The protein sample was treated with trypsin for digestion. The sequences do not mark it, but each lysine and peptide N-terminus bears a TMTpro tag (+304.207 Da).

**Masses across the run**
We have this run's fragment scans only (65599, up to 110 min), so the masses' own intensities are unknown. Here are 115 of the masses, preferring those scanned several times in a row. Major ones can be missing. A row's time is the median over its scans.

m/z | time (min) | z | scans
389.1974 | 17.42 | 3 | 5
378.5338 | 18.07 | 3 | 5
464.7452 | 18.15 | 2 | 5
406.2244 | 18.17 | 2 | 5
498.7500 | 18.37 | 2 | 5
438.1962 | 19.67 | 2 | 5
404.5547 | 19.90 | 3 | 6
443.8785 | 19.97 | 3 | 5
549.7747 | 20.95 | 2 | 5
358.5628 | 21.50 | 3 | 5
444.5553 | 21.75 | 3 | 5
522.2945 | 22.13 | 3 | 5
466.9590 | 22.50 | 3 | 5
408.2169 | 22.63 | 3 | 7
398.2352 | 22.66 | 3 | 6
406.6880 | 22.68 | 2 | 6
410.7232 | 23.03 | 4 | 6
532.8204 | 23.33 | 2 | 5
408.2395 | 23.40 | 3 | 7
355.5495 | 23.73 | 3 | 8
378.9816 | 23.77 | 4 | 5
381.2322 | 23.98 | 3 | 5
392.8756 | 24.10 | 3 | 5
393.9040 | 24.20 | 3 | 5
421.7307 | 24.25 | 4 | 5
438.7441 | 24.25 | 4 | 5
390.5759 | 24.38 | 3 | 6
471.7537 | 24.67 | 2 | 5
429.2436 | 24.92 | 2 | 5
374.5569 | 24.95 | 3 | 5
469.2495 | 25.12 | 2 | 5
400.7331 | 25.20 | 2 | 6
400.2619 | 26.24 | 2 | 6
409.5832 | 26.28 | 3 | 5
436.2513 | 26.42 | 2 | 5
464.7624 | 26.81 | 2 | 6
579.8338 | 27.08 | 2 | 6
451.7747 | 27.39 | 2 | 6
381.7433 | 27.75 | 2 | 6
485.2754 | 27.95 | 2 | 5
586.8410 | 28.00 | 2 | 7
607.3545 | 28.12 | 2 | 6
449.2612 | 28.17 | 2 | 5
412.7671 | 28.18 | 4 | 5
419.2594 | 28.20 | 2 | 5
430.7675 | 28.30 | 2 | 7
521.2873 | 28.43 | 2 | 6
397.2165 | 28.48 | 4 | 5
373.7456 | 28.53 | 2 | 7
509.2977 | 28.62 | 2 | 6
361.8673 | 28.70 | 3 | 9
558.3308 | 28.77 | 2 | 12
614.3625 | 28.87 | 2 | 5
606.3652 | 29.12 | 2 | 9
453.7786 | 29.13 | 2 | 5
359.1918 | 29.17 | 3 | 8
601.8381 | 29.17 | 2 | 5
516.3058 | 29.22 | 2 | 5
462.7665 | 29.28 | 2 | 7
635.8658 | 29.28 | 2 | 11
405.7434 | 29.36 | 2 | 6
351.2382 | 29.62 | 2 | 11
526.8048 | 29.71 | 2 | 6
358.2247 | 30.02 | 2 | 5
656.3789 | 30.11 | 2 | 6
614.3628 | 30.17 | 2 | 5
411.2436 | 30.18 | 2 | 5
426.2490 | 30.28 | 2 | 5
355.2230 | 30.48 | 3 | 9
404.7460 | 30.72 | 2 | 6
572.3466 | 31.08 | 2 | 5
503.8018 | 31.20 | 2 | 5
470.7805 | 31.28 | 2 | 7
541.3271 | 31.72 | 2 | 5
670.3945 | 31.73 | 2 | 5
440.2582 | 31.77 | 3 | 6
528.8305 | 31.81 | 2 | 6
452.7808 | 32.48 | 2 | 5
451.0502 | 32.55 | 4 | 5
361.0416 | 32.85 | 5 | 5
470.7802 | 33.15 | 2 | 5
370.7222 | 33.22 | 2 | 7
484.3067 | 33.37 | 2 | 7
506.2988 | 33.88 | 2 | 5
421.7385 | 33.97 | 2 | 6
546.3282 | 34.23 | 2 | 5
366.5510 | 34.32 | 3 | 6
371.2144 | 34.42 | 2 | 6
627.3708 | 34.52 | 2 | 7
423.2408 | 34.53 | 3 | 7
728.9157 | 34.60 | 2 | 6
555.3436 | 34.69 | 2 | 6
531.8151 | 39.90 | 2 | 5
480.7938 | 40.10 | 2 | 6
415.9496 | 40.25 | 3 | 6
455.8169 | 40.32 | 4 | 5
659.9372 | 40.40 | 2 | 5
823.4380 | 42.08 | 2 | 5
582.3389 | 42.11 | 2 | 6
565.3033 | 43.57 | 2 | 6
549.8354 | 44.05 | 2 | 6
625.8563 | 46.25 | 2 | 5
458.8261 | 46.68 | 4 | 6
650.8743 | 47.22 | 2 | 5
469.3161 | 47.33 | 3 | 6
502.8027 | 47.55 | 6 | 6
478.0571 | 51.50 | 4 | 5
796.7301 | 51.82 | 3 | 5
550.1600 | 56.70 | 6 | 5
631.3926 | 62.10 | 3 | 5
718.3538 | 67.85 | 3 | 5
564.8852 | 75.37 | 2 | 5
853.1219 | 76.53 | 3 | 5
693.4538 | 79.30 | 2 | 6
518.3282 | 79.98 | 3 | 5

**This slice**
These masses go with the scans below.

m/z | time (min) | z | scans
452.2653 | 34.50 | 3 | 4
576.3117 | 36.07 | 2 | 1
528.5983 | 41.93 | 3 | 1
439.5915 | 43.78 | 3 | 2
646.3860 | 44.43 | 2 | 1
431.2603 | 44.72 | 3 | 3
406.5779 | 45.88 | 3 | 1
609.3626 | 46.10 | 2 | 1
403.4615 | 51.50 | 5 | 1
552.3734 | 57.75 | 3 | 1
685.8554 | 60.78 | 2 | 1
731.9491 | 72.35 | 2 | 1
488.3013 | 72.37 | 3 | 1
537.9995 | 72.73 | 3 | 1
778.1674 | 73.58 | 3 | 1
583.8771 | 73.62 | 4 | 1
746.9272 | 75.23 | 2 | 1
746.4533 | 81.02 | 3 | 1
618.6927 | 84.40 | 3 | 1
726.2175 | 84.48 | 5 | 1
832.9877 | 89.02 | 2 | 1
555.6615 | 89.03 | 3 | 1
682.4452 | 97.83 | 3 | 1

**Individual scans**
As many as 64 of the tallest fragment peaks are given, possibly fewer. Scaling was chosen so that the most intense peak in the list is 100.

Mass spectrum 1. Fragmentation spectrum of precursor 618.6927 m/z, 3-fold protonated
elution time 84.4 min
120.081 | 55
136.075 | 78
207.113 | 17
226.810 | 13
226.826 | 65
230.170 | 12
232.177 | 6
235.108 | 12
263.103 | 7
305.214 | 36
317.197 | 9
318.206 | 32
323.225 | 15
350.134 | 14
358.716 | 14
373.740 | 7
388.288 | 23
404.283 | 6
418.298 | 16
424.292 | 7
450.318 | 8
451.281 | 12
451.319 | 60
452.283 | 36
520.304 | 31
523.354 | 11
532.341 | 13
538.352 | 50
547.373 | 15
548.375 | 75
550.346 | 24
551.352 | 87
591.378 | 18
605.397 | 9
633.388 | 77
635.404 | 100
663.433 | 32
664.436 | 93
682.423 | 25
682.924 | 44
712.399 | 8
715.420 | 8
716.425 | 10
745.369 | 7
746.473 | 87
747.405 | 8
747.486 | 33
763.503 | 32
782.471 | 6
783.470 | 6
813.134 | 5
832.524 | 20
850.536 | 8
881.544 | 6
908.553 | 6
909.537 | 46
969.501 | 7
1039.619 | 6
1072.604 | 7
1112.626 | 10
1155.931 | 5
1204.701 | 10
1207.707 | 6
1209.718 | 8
Interpreted peaks:
mz,ion
120.081,immonium F
136.075,immonium Y
305.214,cleaved tag
318.206,y3^2
451.319,y1
520.304,b2
538.352,y2
605.397,a3
633.388,b3
635.404,y3
746.473,b4
782.471,y4
783.470,y4 iso1
881.544,a5
909.537,b5
1072.604,b6
First choice: TNLLYYFPSK
How sure: 0.99

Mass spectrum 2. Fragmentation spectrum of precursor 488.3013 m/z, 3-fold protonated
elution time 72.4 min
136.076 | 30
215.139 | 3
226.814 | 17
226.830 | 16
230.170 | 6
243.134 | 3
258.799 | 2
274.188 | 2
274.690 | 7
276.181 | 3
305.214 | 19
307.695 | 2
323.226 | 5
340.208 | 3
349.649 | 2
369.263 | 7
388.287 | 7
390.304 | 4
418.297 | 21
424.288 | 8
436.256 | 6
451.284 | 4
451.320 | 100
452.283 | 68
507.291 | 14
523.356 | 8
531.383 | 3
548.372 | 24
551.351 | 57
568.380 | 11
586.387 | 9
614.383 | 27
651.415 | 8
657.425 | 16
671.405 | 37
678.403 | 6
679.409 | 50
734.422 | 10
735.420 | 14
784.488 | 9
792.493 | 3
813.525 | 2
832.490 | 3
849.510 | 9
Interpreted peaks:
mz,ion
136.076,immonium Y
305.214,cleaved tag
307.695,y2^2
424.288,a1
451.320,y1
452.283,b1
523.356,a2
551.351,b2
614.383,y2
651.415,a3
671.405,y3
679.409,b3
784.488,y4
792.493,b4
832.490,b5-NH3
849.510,b5
First choice: FVQLGYK
How sure: 0.99

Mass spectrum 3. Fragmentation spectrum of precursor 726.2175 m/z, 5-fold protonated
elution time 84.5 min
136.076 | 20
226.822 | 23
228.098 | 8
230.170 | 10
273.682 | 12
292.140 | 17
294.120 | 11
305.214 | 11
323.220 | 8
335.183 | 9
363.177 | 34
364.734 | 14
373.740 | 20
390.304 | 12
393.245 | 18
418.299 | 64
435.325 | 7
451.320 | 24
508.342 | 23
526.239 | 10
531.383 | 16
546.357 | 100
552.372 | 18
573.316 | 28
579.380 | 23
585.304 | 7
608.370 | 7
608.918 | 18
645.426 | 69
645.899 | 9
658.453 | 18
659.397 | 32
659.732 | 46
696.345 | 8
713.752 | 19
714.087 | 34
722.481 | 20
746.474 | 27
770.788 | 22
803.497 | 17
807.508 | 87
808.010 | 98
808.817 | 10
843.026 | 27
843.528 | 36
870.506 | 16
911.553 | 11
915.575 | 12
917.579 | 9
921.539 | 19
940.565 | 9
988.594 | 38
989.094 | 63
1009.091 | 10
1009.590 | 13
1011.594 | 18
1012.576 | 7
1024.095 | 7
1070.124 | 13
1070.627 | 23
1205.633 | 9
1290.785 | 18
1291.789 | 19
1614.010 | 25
Interpreted peaks:
mz,ion
136.076,immonium Y
292.140,PGH internal
305.214,cleaved tag
363.177,PGHA internal
390.304,a1
418.299,b1
546.357,b2
573.316,y5
645.426,b3
645.899,y9^2
659.397,y16^3
659.732,y16^3 iso1
713.752,y17^3
714.087,y17^3 iso1
746.474,b4
803.497,b5
807.508,y12^2
808.010,y12^2 iso1
843.026,y13^2
843.528,y13^2 iso1
911.553,y14^2
988.594,y16^2
989.094,y16^2 iso1
1070.124,y17^2
1070.627,y17^2 iso1
1205.633,b9
1290.785,y9
1291.789,y9 iso1
1614.010,y12
First choice: IQVTGSEGELGIYPGHAPLLTAIKPGMIR
How sure: 0.90

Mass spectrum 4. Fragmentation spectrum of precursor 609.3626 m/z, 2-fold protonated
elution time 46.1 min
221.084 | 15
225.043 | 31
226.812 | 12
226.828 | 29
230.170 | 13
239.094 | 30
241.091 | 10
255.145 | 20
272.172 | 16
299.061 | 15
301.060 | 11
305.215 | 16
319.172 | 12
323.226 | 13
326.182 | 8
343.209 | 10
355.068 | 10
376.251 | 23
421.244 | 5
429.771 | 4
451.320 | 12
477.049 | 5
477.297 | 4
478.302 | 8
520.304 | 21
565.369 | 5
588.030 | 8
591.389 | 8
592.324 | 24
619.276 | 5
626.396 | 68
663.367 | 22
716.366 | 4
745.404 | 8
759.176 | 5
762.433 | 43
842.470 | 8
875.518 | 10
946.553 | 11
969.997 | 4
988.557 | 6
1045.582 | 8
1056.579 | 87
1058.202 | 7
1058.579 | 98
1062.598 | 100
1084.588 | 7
Interpreted peaks:
mz,ion
255.145,y2-NH3
272.172,y2
305.215,cleaved tag
326.182,y3-NH3
343.209,y3
376.251,b1
477.297,b2
592.324,b3
626.396,y6
663.367,b4
762.433,b5
842.470,y8
875.518,b6
946.553,b7
First choice: ATDAVIAPR
How sure: 0.99

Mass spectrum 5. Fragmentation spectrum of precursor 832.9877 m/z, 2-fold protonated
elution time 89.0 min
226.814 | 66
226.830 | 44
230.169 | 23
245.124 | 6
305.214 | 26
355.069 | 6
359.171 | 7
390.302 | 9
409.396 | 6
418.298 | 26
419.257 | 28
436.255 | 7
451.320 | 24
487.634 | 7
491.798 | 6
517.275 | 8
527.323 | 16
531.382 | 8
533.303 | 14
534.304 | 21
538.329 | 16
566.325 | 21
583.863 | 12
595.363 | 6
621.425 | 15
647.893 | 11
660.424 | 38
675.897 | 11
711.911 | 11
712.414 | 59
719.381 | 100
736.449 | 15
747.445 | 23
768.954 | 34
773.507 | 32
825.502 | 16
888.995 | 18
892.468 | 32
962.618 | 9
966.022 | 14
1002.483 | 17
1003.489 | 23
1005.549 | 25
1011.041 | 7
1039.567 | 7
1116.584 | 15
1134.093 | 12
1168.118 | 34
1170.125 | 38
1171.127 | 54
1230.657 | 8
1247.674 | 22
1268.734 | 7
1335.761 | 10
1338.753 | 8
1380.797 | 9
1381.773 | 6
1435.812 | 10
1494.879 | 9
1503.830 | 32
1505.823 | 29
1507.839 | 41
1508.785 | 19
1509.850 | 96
Interpreted peaks:
mz,ion
305.214,cleaved tag
390.302,a1
418.298,b1
517.275,y4-NH3
531.382,b2
534.304,y4
660.424,b3
773.507,b4
892.468,y7
1005.549,y8
1116.584,y9-H2O
1230.657,y10-NH3
1247.674,y10
First choice: LLEIPFNPVYR
How sure: 0.98

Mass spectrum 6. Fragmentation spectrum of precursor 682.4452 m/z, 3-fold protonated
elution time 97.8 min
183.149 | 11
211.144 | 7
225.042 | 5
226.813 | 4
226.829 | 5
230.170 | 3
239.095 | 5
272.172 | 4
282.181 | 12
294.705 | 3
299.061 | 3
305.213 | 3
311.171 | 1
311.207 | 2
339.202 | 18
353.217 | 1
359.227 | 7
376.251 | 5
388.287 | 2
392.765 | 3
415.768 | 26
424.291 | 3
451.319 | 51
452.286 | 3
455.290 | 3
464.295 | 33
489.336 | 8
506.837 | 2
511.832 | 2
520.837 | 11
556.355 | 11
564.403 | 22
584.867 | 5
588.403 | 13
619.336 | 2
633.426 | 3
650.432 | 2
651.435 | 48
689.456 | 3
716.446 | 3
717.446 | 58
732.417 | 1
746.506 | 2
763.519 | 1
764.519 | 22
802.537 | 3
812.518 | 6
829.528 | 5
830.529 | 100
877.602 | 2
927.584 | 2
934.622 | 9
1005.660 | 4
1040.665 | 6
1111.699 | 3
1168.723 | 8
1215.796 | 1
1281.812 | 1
Interpreted peaks:
mz,ion
183.149,LP-CO internal
211.144,LP internal
282.181,PIA internal
305.213,cleaved tag
339.202,PIAG internal
376.251,b1
451.319,y1
452.286,PIAGL internal
489.336,b2
564.403,y2
588.403,b3
633.426,y3-H2O
651.435,y3
717.446,b4
746.506,y4-H2O
764.519,y4
802.537,a5
812.518,b5-H2O
830.529,b5
877.602,y5
927.584,b6
934.622,y6
1005.660,y7
1040.665,b7
1111.699,b8
1168.723,b9
1215.796,y9
1281.812,b10
First choice: ALVELPIAGLLSLK
How sure: 0.99

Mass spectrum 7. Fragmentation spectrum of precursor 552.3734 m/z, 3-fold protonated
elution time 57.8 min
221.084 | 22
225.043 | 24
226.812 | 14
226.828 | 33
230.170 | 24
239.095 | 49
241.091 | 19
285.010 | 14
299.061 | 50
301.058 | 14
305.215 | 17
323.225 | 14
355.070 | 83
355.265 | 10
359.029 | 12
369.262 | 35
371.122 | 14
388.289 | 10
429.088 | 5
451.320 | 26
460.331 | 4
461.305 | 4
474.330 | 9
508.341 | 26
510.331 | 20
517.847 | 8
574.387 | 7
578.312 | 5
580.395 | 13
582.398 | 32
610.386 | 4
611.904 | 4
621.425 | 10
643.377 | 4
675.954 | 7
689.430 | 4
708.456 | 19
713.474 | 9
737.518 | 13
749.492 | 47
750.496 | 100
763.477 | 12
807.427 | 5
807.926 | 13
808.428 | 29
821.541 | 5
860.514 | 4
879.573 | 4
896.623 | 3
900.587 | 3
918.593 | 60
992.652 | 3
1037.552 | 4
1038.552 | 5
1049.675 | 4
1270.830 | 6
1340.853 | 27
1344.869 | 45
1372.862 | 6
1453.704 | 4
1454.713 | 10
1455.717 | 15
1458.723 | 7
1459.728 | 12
Interpreted peaks:
mz,ion
305.215,cleaved tag
369.262,b1^2
451.320,y1
474.330,b3^2
508.341,y2
517.847,b4^2
574.387,b5^2
621.425,y3
708.456,y4
737.518,b1
821.541,y5
900.587,y6-H2O
918.593,y6
First choice: KPLSLGK
How sure: 0.95

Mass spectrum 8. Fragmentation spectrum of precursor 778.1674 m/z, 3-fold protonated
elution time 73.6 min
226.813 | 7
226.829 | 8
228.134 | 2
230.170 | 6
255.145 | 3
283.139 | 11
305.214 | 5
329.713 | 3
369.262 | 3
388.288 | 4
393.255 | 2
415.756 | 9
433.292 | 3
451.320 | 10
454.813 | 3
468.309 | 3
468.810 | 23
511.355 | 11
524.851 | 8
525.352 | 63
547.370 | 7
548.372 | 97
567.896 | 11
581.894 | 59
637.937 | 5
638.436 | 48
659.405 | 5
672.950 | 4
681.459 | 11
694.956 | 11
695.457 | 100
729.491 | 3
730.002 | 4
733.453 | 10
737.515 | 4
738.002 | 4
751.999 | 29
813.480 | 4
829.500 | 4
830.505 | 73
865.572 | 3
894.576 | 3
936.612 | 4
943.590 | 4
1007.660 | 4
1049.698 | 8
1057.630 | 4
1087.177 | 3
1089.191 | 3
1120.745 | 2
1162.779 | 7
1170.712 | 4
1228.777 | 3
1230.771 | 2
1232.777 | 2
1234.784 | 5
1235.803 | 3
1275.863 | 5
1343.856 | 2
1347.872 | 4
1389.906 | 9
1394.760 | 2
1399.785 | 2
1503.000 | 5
Interpreted peaks:
mz,ion
228.134,LN internal
283.139,PGQ internal
305.214,cleaved tag
369.262,b1^2
415.756,y5^2
433.292,b2^2
451.320,y1
468.810,b3^2
525.352,b4^2
548.372,y2
581.894,b5^2
638.436,b6^2
659.405,y3-NH3
695.457,b7^2
733.453,y4
737.515,b1
751.999,b8^2
813.480,y5-NH3
830.505,y5
865.572,b2
936.612,b3
943.590,y6
1049.698,b4
1057.630,y7
1162.779,b5
1170.712,y8
1275.863,b6
1389.906,b7
1503.000,b8
First choice: KQALILNLPGQPK
How sure: 0.99

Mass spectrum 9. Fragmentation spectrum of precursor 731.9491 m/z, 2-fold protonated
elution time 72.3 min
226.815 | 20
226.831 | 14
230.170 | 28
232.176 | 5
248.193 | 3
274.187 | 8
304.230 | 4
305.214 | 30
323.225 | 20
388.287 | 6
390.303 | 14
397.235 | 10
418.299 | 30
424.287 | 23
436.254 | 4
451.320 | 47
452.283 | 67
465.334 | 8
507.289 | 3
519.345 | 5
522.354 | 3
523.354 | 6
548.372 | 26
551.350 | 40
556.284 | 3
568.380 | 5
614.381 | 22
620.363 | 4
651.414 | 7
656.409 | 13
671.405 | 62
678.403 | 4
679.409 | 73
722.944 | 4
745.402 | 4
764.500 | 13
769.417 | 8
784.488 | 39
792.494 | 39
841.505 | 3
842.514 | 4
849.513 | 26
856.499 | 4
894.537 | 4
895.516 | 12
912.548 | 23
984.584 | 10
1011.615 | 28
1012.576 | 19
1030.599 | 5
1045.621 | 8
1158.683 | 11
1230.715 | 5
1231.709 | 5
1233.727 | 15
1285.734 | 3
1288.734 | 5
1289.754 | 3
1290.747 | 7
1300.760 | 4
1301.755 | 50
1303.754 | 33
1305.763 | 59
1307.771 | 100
Same neutral mass as scan 2, at another charge and at about the same time. Shared peaks include scan 2's b2, b3, b4, b5, y1, y2, y3 and y4.
Interpreted peaks:
mz,ion
305.214,cleaved tag
424.287,a1
451.320,y1
452.283,b1
523.354,a2
551.350,b2
614.381,y2
651.414,a3
671.405,y3
679.409,b3
722.944,precursor-H2O^2
764.500,a4
784.488,y4
792.494,b4
849.513,b5
895.516,y5-NH3
912.548,y5
984.584,a6
1011.615,y6
1012.576,b6
First choice: FVQLGYK
How sure: 0.99

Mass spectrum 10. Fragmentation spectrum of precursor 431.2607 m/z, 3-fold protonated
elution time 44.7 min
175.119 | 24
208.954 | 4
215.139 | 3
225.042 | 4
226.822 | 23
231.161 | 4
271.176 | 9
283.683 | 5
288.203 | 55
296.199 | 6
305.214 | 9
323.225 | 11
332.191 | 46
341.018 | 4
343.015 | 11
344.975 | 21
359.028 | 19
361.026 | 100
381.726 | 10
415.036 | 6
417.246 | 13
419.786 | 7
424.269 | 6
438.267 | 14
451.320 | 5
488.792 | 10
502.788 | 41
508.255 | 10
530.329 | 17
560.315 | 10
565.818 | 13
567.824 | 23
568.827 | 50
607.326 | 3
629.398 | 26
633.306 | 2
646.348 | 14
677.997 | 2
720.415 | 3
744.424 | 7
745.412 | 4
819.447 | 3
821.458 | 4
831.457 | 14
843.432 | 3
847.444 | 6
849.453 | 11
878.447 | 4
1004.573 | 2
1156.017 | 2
Interpreted peaks:
mz,ion
175.119,y1
231.161,b1^2
271.176,y2-NH3
288.203,y2
305.214,cleaved tag
332.191,b3^2
381.726,b4^2
417.246,y3
438.267,b5^2
502.788,b6^2
530.329,y4
629.398,y5
646.348,b3-NH3
744.424,y6
745.412,b4-NH3
831.457,y7
1004.573,b6
First choice: RSDVIEIR
How sure: 0.99

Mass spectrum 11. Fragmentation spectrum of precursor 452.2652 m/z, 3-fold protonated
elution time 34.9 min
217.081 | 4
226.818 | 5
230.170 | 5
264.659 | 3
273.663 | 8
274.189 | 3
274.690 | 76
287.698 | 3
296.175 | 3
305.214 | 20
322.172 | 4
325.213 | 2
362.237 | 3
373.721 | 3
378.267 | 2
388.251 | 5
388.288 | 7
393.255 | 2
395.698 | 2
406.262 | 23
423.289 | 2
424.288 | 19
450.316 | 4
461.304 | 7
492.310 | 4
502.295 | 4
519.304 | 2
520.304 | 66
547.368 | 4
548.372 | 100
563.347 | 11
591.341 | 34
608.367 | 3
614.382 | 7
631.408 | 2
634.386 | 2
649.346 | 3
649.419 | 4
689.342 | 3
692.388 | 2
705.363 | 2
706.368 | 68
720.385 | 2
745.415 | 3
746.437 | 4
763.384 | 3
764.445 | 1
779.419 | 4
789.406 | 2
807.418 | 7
Interpreted peaks:
mz,ion
217.081,DT internal
274.690,y2^2
305.214,cleaved tag
325.213,y3^2
373.721,y4-H2O^2
378.267,a1
406.262,b1
492.310,a2
502.295,b2-H2O
520.304,b2
548.372,y2
563.347,a3
591.341,b3
631.408,y3-H2O
649.419,y3
689.342,b4-NH3
706.368,b4
746.437,y4-H2O
764.445,y4
779.419,a5
789.406,b5-H2O
807.418,b5
First choice: TNADTPK
How sure: 0.98

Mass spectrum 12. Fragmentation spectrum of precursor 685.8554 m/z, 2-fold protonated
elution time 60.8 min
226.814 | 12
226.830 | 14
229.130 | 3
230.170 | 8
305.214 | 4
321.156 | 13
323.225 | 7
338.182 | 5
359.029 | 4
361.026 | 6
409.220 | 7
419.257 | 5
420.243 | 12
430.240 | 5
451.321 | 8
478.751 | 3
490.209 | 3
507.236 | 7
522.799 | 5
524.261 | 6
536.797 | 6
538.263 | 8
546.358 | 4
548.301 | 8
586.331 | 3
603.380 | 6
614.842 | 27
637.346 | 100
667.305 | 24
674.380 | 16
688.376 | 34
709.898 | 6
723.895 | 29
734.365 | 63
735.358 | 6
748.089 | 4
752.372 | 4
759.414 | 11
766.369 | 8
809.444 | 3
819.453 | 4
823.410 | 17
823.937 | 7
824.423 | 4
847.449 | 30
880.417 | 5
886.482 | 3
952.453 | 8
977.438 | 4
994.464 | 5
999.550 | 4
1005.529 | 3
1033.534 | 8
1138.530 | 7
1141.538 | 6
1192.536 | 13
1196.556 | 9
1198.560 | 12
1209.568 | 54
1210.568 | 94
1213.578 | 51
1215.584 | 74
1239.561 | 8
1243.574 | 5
Interpreted peaks:
mz,ion
305.214,cleaved tag
321.156,y2-NH3
338.182,y2
419.257,b1
507.236,y3-NH3
524.261,y3
548.301,b2
637.346,y4
734.365,b4
752.372,y5
819.453,a5
823.410,y6
847.449,b5
952.453,y7
1005.529,a6
1033.534,b6
First choice: NEADLWYR
How sure: 0.99

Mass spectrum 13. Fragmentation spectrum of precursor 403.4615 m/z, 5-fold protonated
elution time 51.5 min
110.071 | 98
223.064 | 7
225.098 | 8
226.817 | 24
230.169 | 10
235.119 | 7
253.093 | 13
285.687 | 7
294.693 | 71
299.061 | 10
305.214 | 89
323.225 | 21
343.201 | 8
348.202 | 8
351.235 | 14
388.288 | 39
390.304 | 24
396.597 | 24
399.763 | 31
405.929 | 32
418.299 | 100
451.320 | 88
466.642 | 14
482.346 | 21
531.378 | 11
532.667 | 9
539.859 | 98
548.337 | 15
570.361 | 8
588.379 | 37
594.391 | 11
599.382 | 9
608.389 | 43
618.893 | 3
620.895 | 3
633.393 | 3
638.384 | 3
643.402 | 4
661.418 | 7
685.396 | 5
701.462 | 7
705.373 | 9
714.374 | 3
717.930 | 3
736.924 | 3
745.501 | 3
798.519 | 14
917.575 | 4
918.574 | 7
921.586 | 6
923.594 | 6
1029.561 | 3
Interpreted peaks:
mz,ion
110.071,immonium H
225.098,DH-CO internal
235.119,HP internal
253.093,DH internal
294.693,y2^2
305.214,cleaved tag
348.202,HPL internal
351.235,y3^2
390.304,a1
399.763,y4^2
405.929,b5^3
418.299,b1
451.320,y1
482.346,b3^2
531.378,b2
532.667,y8^3
539.859,b4^2
548.337,KD internal
588.379,y2
599.382,b5-H2O^2
608.389,b5^2
661.418,LKD internal
685.396,KDH internal
701.462,y3
798.519,y4
First choice: LLKDHPLHK
How sure: 0.99

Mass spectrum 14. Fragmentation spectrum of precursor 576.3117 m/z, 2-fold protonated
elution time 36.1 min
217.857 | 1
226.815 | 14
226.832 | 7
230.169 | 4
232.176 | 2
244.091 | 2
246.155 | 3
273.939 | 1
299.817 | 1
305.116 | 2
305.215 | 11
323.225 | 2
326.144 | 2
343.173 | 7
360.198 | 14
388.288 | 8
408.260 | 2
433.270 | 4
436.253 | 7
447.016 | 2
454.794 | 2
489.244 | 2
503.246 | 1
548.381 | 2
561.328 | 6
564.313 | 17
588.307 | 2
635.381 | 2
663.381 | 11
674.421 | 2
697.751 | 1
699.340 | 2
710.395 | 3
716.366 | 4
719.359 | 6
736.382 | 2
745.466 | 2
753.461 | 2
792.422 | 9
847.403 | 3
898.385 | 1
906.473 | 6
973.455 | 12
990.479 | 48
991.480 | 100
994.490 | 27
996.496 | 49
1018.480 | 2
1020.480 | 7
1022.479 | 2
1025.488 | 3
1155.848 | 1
Interpreted peaks:
mz,ion
246.155,y2
305.215,cleaved tag
343.173,y3-NH3
360.198,y3
408.260,a1
436.253,b1
489.244,y4
564.313,b2
588.307,y5
635.381,a3
663.381,b3
699.340,y6-NH3
716.366,y6
792.422,b4
906.473,b5
First choice: MQVENAR
How sure: 0.98

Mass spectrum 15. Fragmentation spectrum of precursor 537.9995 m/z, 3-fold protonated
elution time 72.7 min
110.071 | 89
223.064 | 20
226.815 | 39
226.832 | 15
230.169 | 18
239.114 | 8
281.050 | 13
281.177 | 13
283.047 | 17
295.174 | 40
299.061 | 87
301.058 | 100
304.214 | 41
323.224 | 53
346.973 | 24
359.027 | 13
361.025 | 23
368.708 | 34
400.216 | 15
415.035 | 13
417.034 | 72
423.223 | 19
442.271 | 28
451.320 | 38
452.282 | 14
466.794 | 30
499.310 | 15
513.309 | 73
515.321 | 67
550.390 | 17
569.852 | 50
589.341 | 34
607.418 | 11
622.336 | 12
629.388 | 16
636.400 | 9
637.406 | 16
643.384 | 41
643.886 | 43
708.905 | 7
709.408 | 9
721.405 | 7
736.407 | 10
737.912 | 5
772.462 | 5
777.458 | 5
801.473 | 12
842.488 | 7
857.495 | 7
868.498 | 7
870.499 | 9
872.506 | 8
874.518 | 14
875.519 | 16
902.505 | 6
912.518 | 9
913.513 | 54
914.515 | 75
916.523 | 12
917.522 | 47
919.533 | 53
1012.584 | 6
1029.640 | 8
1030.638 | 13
Interpreted peaks: no ion series assigned
First choice: no peptide assigned

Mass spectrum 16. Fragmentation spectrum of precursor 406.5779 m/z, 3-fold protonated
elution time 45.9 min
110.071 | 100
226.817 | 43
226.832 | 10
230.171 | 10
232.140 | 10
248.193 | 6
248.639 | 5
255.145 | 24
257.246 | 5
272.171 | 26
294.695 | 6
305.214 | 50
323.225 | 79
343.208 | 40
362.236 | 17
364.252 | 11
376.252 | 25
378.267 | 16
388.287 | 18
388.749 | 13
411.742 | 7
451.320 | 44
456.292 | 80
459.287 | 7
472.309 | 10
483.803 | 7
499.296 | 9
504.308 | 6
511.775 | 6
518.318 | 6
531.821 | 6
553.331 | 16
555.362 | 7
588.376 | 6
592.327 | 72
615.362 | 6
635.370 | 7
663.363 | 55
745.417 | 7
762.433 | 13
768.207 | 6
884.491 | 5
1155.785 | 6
Same neutral mass as scan 4, in a different charge state and at about the same time. Shared peaks include that scan's b1, b3, b4, b5, y2 and y3.
Interpreted peaks:
mz,ion
255.145,y2-NH3
272.171,y2
305.214,cleaved tag
343.208,y3
376.252,b1
456.292,y4
459.287,b2-H2O
555.362,y5
592.327,b3
635.370,a4
663.363,b4
762.433,b5
First choice: ATDAVIAPR
How sure: 0.99

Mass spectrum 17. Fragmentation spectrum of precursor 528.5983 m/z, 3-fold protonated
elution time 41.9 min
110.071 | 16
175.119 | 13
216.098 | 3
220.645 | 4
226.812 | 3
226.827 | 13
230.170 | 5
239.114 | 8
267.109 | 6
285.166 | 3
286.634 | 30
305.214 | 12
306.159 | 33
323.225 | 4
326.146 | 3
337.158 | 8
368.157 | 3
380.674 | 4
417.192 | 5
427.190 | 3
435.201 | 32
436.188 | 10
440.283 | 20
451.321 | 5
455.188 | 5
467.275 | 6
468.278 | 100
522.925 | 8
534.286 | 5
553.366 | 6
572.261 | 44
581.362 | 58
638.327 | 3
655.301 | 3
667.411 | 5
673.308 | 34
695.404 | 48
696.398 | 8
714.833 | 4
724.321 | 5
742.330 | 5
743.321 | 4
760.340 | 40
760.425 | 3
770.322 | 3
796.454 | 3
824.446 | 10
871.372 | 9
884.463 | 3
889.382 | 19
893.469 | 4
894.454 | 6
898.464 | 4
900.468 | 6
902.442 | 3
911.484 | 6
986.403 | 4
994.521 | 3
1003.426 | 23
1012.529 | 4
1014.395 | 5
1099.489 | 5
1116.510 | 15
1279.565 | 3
Interpreted peaks:
mz,ion
110.071,immonium H
175.119,y1
239.114,TH internal
267.109,HE internal
286.634,y4^2
305.214,cleaved tag
306.159,y2
326.146,STH internal
337.158,y5^2
368.157,THE internal
380.674,y6^2
417.192,y3-H2O
435.201,y3
436.188,y7-H2O^2
440.283,a1
455.188,ESTH internal
468.278,b1
522.925,precursor-NH3^3
553.366,a2
572.261,y4
581.362,b2
655.301,y5-H2O
667.411,a3
673.308,y5
695.404,b3
742.330,y6-H2O
743.321,y6-NH3
760.340,y6
796.454,a4
824.446,b4
871.372,y7-H2O
889.382,y7
893.469,b5-H2O
894.454,b5-NH3
911.484,b5
986.403,y8-NH3
994.521,b6-H2O
1003.426,y8
1012.529,b6
1099.489,y9-NH3
1116.510,y9
First choice: YLNESTHEMR
How sure: 0.99

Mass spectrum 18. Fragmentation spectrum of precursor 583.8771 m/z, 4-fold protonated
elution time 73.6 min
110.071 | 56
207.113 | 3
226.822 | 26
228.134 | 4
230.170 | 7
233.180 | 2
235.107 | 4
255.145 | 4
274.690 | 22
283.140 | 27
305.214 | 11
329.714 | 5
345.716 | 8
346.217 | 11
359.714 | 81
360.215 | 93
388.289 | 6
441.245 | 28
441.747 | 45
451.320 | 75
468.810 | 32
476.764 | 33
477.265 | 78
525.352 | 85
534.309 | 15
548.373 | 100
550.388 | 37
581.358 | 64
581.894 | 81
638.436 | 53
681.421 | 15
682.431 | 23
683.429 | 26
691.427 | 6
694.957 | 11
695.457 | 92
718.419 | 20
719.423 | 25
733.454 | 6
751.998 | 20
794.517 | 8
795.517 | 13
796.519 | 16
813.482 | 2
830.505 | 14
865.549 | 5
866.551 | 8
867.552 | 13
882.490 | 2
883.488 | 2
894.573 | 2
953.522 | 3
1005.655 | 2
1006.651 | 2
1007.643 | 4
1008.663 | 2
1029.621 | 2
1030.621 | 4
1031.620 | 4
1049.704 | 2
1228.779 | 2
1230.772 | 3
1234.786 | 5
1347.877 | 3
Same neutral mass as scan 8, at another charge and at about the same time. Recurring here: scan 8's b5^2, b6^2, b7^2, b8^2, y1, y2, y4 and y5.
Interpreted peaks:
mz,ion
228.134,LN internal
274.690,y2^2
283.140,PGQ internal
305.214,cleaved tag
451.320,y1
468.810,b3^2
525.352,b4^2
548.373,y2
581.894,b5^2
638.436,b6^2
695.457,b7^2
733.454,y4
751.998,b8^2
813.482,y5-NH3
830.505,y5
1049.704,b4
First choice: KQALILNLPGQPK
How sure: 0.99

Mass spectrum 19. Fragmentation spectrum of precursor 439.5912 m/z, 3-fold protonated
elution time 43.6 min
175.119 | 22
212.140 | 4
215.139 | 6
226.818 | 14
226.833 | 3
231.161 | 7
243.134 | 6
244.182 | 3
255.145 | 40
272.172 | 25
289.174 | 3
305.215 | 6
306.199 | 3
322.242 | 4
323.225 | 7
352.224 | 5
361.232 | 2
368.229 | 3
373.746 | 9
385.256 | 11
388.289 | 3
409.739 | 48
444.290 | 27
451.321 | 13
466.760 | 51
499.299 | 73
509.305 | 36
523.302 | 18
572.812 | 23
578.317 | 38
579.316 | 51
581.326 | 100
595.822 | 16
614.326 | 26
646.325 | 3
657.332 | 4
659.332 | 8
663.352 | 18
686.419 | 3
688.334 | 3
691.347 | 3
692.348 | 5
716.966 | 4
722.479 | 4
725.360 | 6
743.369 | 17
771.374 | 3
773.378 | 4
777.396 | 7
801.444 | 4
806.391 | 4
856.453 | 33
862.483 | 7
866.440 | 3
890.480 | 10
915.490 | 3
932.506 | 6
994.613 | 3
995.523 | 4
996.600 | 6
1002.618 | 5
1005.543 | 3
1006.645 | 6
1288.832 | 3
Interpreted peaks:
mz,ion
175.119,y1
215.139,LE-CO internal
231.161,b1^2
243.134,LE internal
255.145,y2-NH3
272.172,y2
305.215,cleaved tag
352.224,b3^2
368.229,y3-NH3
385.256,y3
409.739,b4^2
466.760,b5^2
499.299,y4
523.302,b6^2
614.326,y5
686.419,b3-NH3
725.360,y6-H2O
743.369,y6
801.444,b4-NH3
856.453,y7
915.490,b5-NH3
932.506,b5
First choice: RLEDNLPR
How sure: 0.99

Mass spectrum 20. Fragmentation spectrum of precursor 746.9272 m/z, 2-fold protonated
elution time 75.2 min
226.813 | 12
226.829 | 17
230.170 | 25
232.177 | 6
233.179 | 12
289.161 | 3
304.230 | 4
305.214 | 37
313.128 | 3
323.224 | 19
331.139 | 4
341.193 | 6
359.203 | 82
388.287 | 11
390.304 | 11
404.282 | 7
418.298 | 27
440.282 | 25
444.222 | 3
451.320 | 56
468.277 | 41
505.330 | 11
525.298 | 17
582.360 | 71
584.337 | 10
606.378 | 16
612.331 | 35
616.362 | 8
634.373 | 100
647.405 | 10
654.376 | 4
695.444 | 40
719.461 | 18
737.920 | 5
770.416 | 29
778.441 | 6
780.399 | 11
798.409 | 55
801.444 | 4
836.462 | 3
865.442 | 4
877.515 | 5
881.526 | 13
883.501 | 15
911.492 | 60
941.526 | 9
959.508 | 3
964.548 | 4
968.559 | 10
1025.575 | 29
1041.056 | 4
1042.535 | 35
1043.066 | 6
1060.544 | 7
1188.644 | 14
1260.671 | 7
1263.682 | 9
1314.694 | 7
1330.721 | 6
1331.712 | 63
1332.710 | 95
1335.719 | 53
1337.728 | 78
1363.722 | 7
Interpreted peaks:
mz,ion
305.214,cleaved tag
313.128,GSW-H2O internal
331.139,GSW internal
440.282,a1
444.222,GSWI internal
451.320,y1
468.277,b1
525.298,b2
582.360,y2
584.337,a3
612.331,b3
695.444,y3
737.920,precursor-H2O^2
770.416,a4
780.399,b4-H2O
798.409,b4
881.526,y4
883.501,a5
911.492,b5
968.559,y5
1025.575,y6
1042.535,b6
First choice: YGSWIMK
How sure: 0.99

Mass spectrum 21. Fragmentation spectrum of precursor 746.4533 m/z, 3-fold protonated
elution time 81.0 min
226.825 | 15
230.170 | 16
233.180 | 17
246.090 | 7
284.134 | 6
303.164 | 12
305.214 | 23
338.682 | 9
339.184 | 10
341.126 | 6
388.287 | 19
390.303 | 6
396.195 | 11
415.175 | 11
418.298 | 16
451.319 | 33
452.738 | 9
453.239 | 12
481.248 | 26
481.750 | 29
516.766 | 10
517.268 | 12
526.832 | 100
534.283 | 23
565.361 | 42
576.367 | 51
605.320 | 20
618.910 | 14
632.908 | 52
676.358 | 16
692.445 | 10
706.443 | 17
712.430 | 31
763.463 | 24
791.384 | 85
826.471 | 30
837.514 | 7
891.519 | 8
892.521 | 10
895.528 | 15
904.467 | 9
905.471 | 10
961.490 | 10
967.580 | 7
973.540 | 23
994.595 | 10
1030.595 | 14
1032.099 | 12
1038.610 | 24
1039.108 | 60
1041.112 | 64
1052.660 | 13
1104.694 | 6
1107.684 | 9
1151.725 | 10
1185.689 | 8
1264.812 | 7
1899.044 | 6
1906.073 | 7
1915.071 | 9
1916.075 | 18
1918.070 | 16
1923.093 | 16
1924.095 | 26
Interpreted peaks:
mz,ion
305.214,cleaved tag
390.303,a1
418.298,b1
451.319,y1
526.832,b4^2
565.361,y2
576.367,b5^2
632.908,b6^2
706.443,b7^2
712.430,y3
763.463,b8^2
826.471,y4
973.540,y5
1052.660,b4
1151.725,b5
1185.689,y7
1264.812,b6
First choice: LKSDVLFNFNK
How sure: 0.99

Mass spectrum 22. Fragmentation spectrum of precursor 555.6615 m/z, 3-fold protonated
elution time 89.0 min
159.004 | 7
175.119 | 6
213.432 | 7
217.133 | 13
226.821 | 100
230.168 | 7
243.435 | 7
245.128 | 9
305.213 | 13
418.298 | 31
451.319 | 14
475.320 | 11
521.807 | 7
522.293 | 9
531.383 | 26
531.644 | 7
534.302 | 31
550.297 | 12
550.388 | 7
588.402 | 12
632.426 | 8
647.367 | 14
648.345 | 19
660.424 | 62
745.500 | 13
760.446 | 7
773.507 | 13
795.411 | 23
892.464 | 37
The same neutral mass as scan 5, in a different charge state and at about the same time. Shared peaks include scan 5's b1, b2, b3, b4, y4 and y7.
Interpreted peaks:
mz,ion
175.119,y1
217.133,PF-CO internal
245.128,PF internal
305.213,cleaved tag
418.298,b1
531.383,b2
534.302,y4
632.426,a3
648.345,y5
660.424,b3
773.507,b4
795.411,y6
892.464,y7
First choice: LLEIPFNPVYR
How sure: 0.99

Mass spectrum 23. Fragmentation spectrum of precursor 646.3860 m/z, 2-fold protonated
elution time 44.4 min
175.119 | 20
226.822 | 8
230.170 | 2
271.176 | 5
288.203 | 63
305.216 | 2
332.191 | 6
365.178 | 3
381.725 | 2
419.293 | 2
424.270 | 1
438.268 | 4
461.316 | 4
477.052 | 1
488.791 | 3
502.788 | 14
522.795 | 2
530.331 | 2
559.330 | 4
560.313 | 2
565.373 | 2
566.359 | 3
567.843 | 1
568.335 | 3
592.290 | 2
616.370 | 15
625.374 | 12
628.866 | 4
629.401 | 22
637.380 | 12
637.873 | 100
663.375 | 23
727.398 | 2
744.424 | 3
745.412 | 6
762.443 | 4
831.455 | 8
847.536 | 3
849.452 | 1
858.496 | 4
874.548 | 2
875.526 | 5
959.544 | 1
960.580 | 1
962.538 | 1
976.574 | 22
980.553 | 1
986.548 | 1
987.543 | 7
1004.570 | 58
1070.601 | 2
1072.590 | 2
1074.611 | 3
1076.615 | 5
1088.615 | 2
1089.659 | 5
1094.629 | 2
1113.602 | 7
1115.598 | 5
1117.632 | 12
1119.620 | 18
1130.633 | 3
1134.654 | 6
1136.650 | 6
The same neutral mass as scan 10, at another charge and at about the same time. Shared peaks include that scan's b6, b6^2, y1, y2, y4, y5, y6 and y7.
Interpreted peaks:
mz,ion
175.119,y1
271.176,y2-NH3
288.203,y2
305.216,cleaved tag
381.725,b4^2
438.268,b5^2
461.316,b1
502.788,b6^2
530.331,y4
559.330,b7^2
629.401,y5
637.380,precursor-H2O^2
637.873,precursor-NH3^2
663.375,b3
727.398,y6-NH3
744.424,y6
745.412,b4-NH3
762.443,b4
831.455,y7
847.536,a5
858.496,b5-NH3
875.526,b5
976.574,a6
987.543,b6-NH3
1004.570,b6
First choice: RSDVIEIR
How sure: 0.99

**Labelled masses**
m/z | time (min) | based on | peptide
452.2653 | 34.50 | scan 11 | TNADTPK
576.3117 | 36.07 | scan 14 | MQVENAR
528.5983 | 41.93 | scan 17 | YLNESTHEMR
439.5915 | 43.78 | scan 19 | RLEDNLPR
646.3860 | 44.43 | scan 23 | RSDVIEIR
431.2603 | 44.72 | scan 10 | RSDVIEIR
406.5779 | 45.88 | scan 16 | ATDAVIAPR
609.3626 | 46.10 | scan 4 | ATDAVIAPR
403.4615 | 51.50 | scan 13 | LLKDHPLHK
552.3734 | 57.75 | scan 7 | KPLSLGK
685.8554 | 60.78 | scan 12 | NEADLWYR
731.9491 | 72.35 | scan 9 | FVQLGYK
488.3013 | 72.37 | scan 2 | FVQLGYK
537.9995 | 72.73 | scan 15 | unknown
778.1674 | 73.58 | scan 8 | KQALILNLPGQPK
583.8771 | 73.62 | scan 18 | KQALILNLPGQPK
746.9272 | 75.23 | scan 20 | YGSWIMK
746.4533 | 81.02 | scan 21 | LKSDVLFNFNK
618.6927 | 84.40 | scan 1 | TNLLYYFPSK
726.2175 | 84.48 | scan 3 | IQVTGSEGELGIYPGHAPLLTAIKPGMIR
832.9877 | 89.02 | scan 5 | LLEIPFNPVYR
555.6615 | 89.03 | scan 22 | LLEIPFNPVYR
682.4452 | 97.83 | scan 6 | ALVELPIAGLLSLK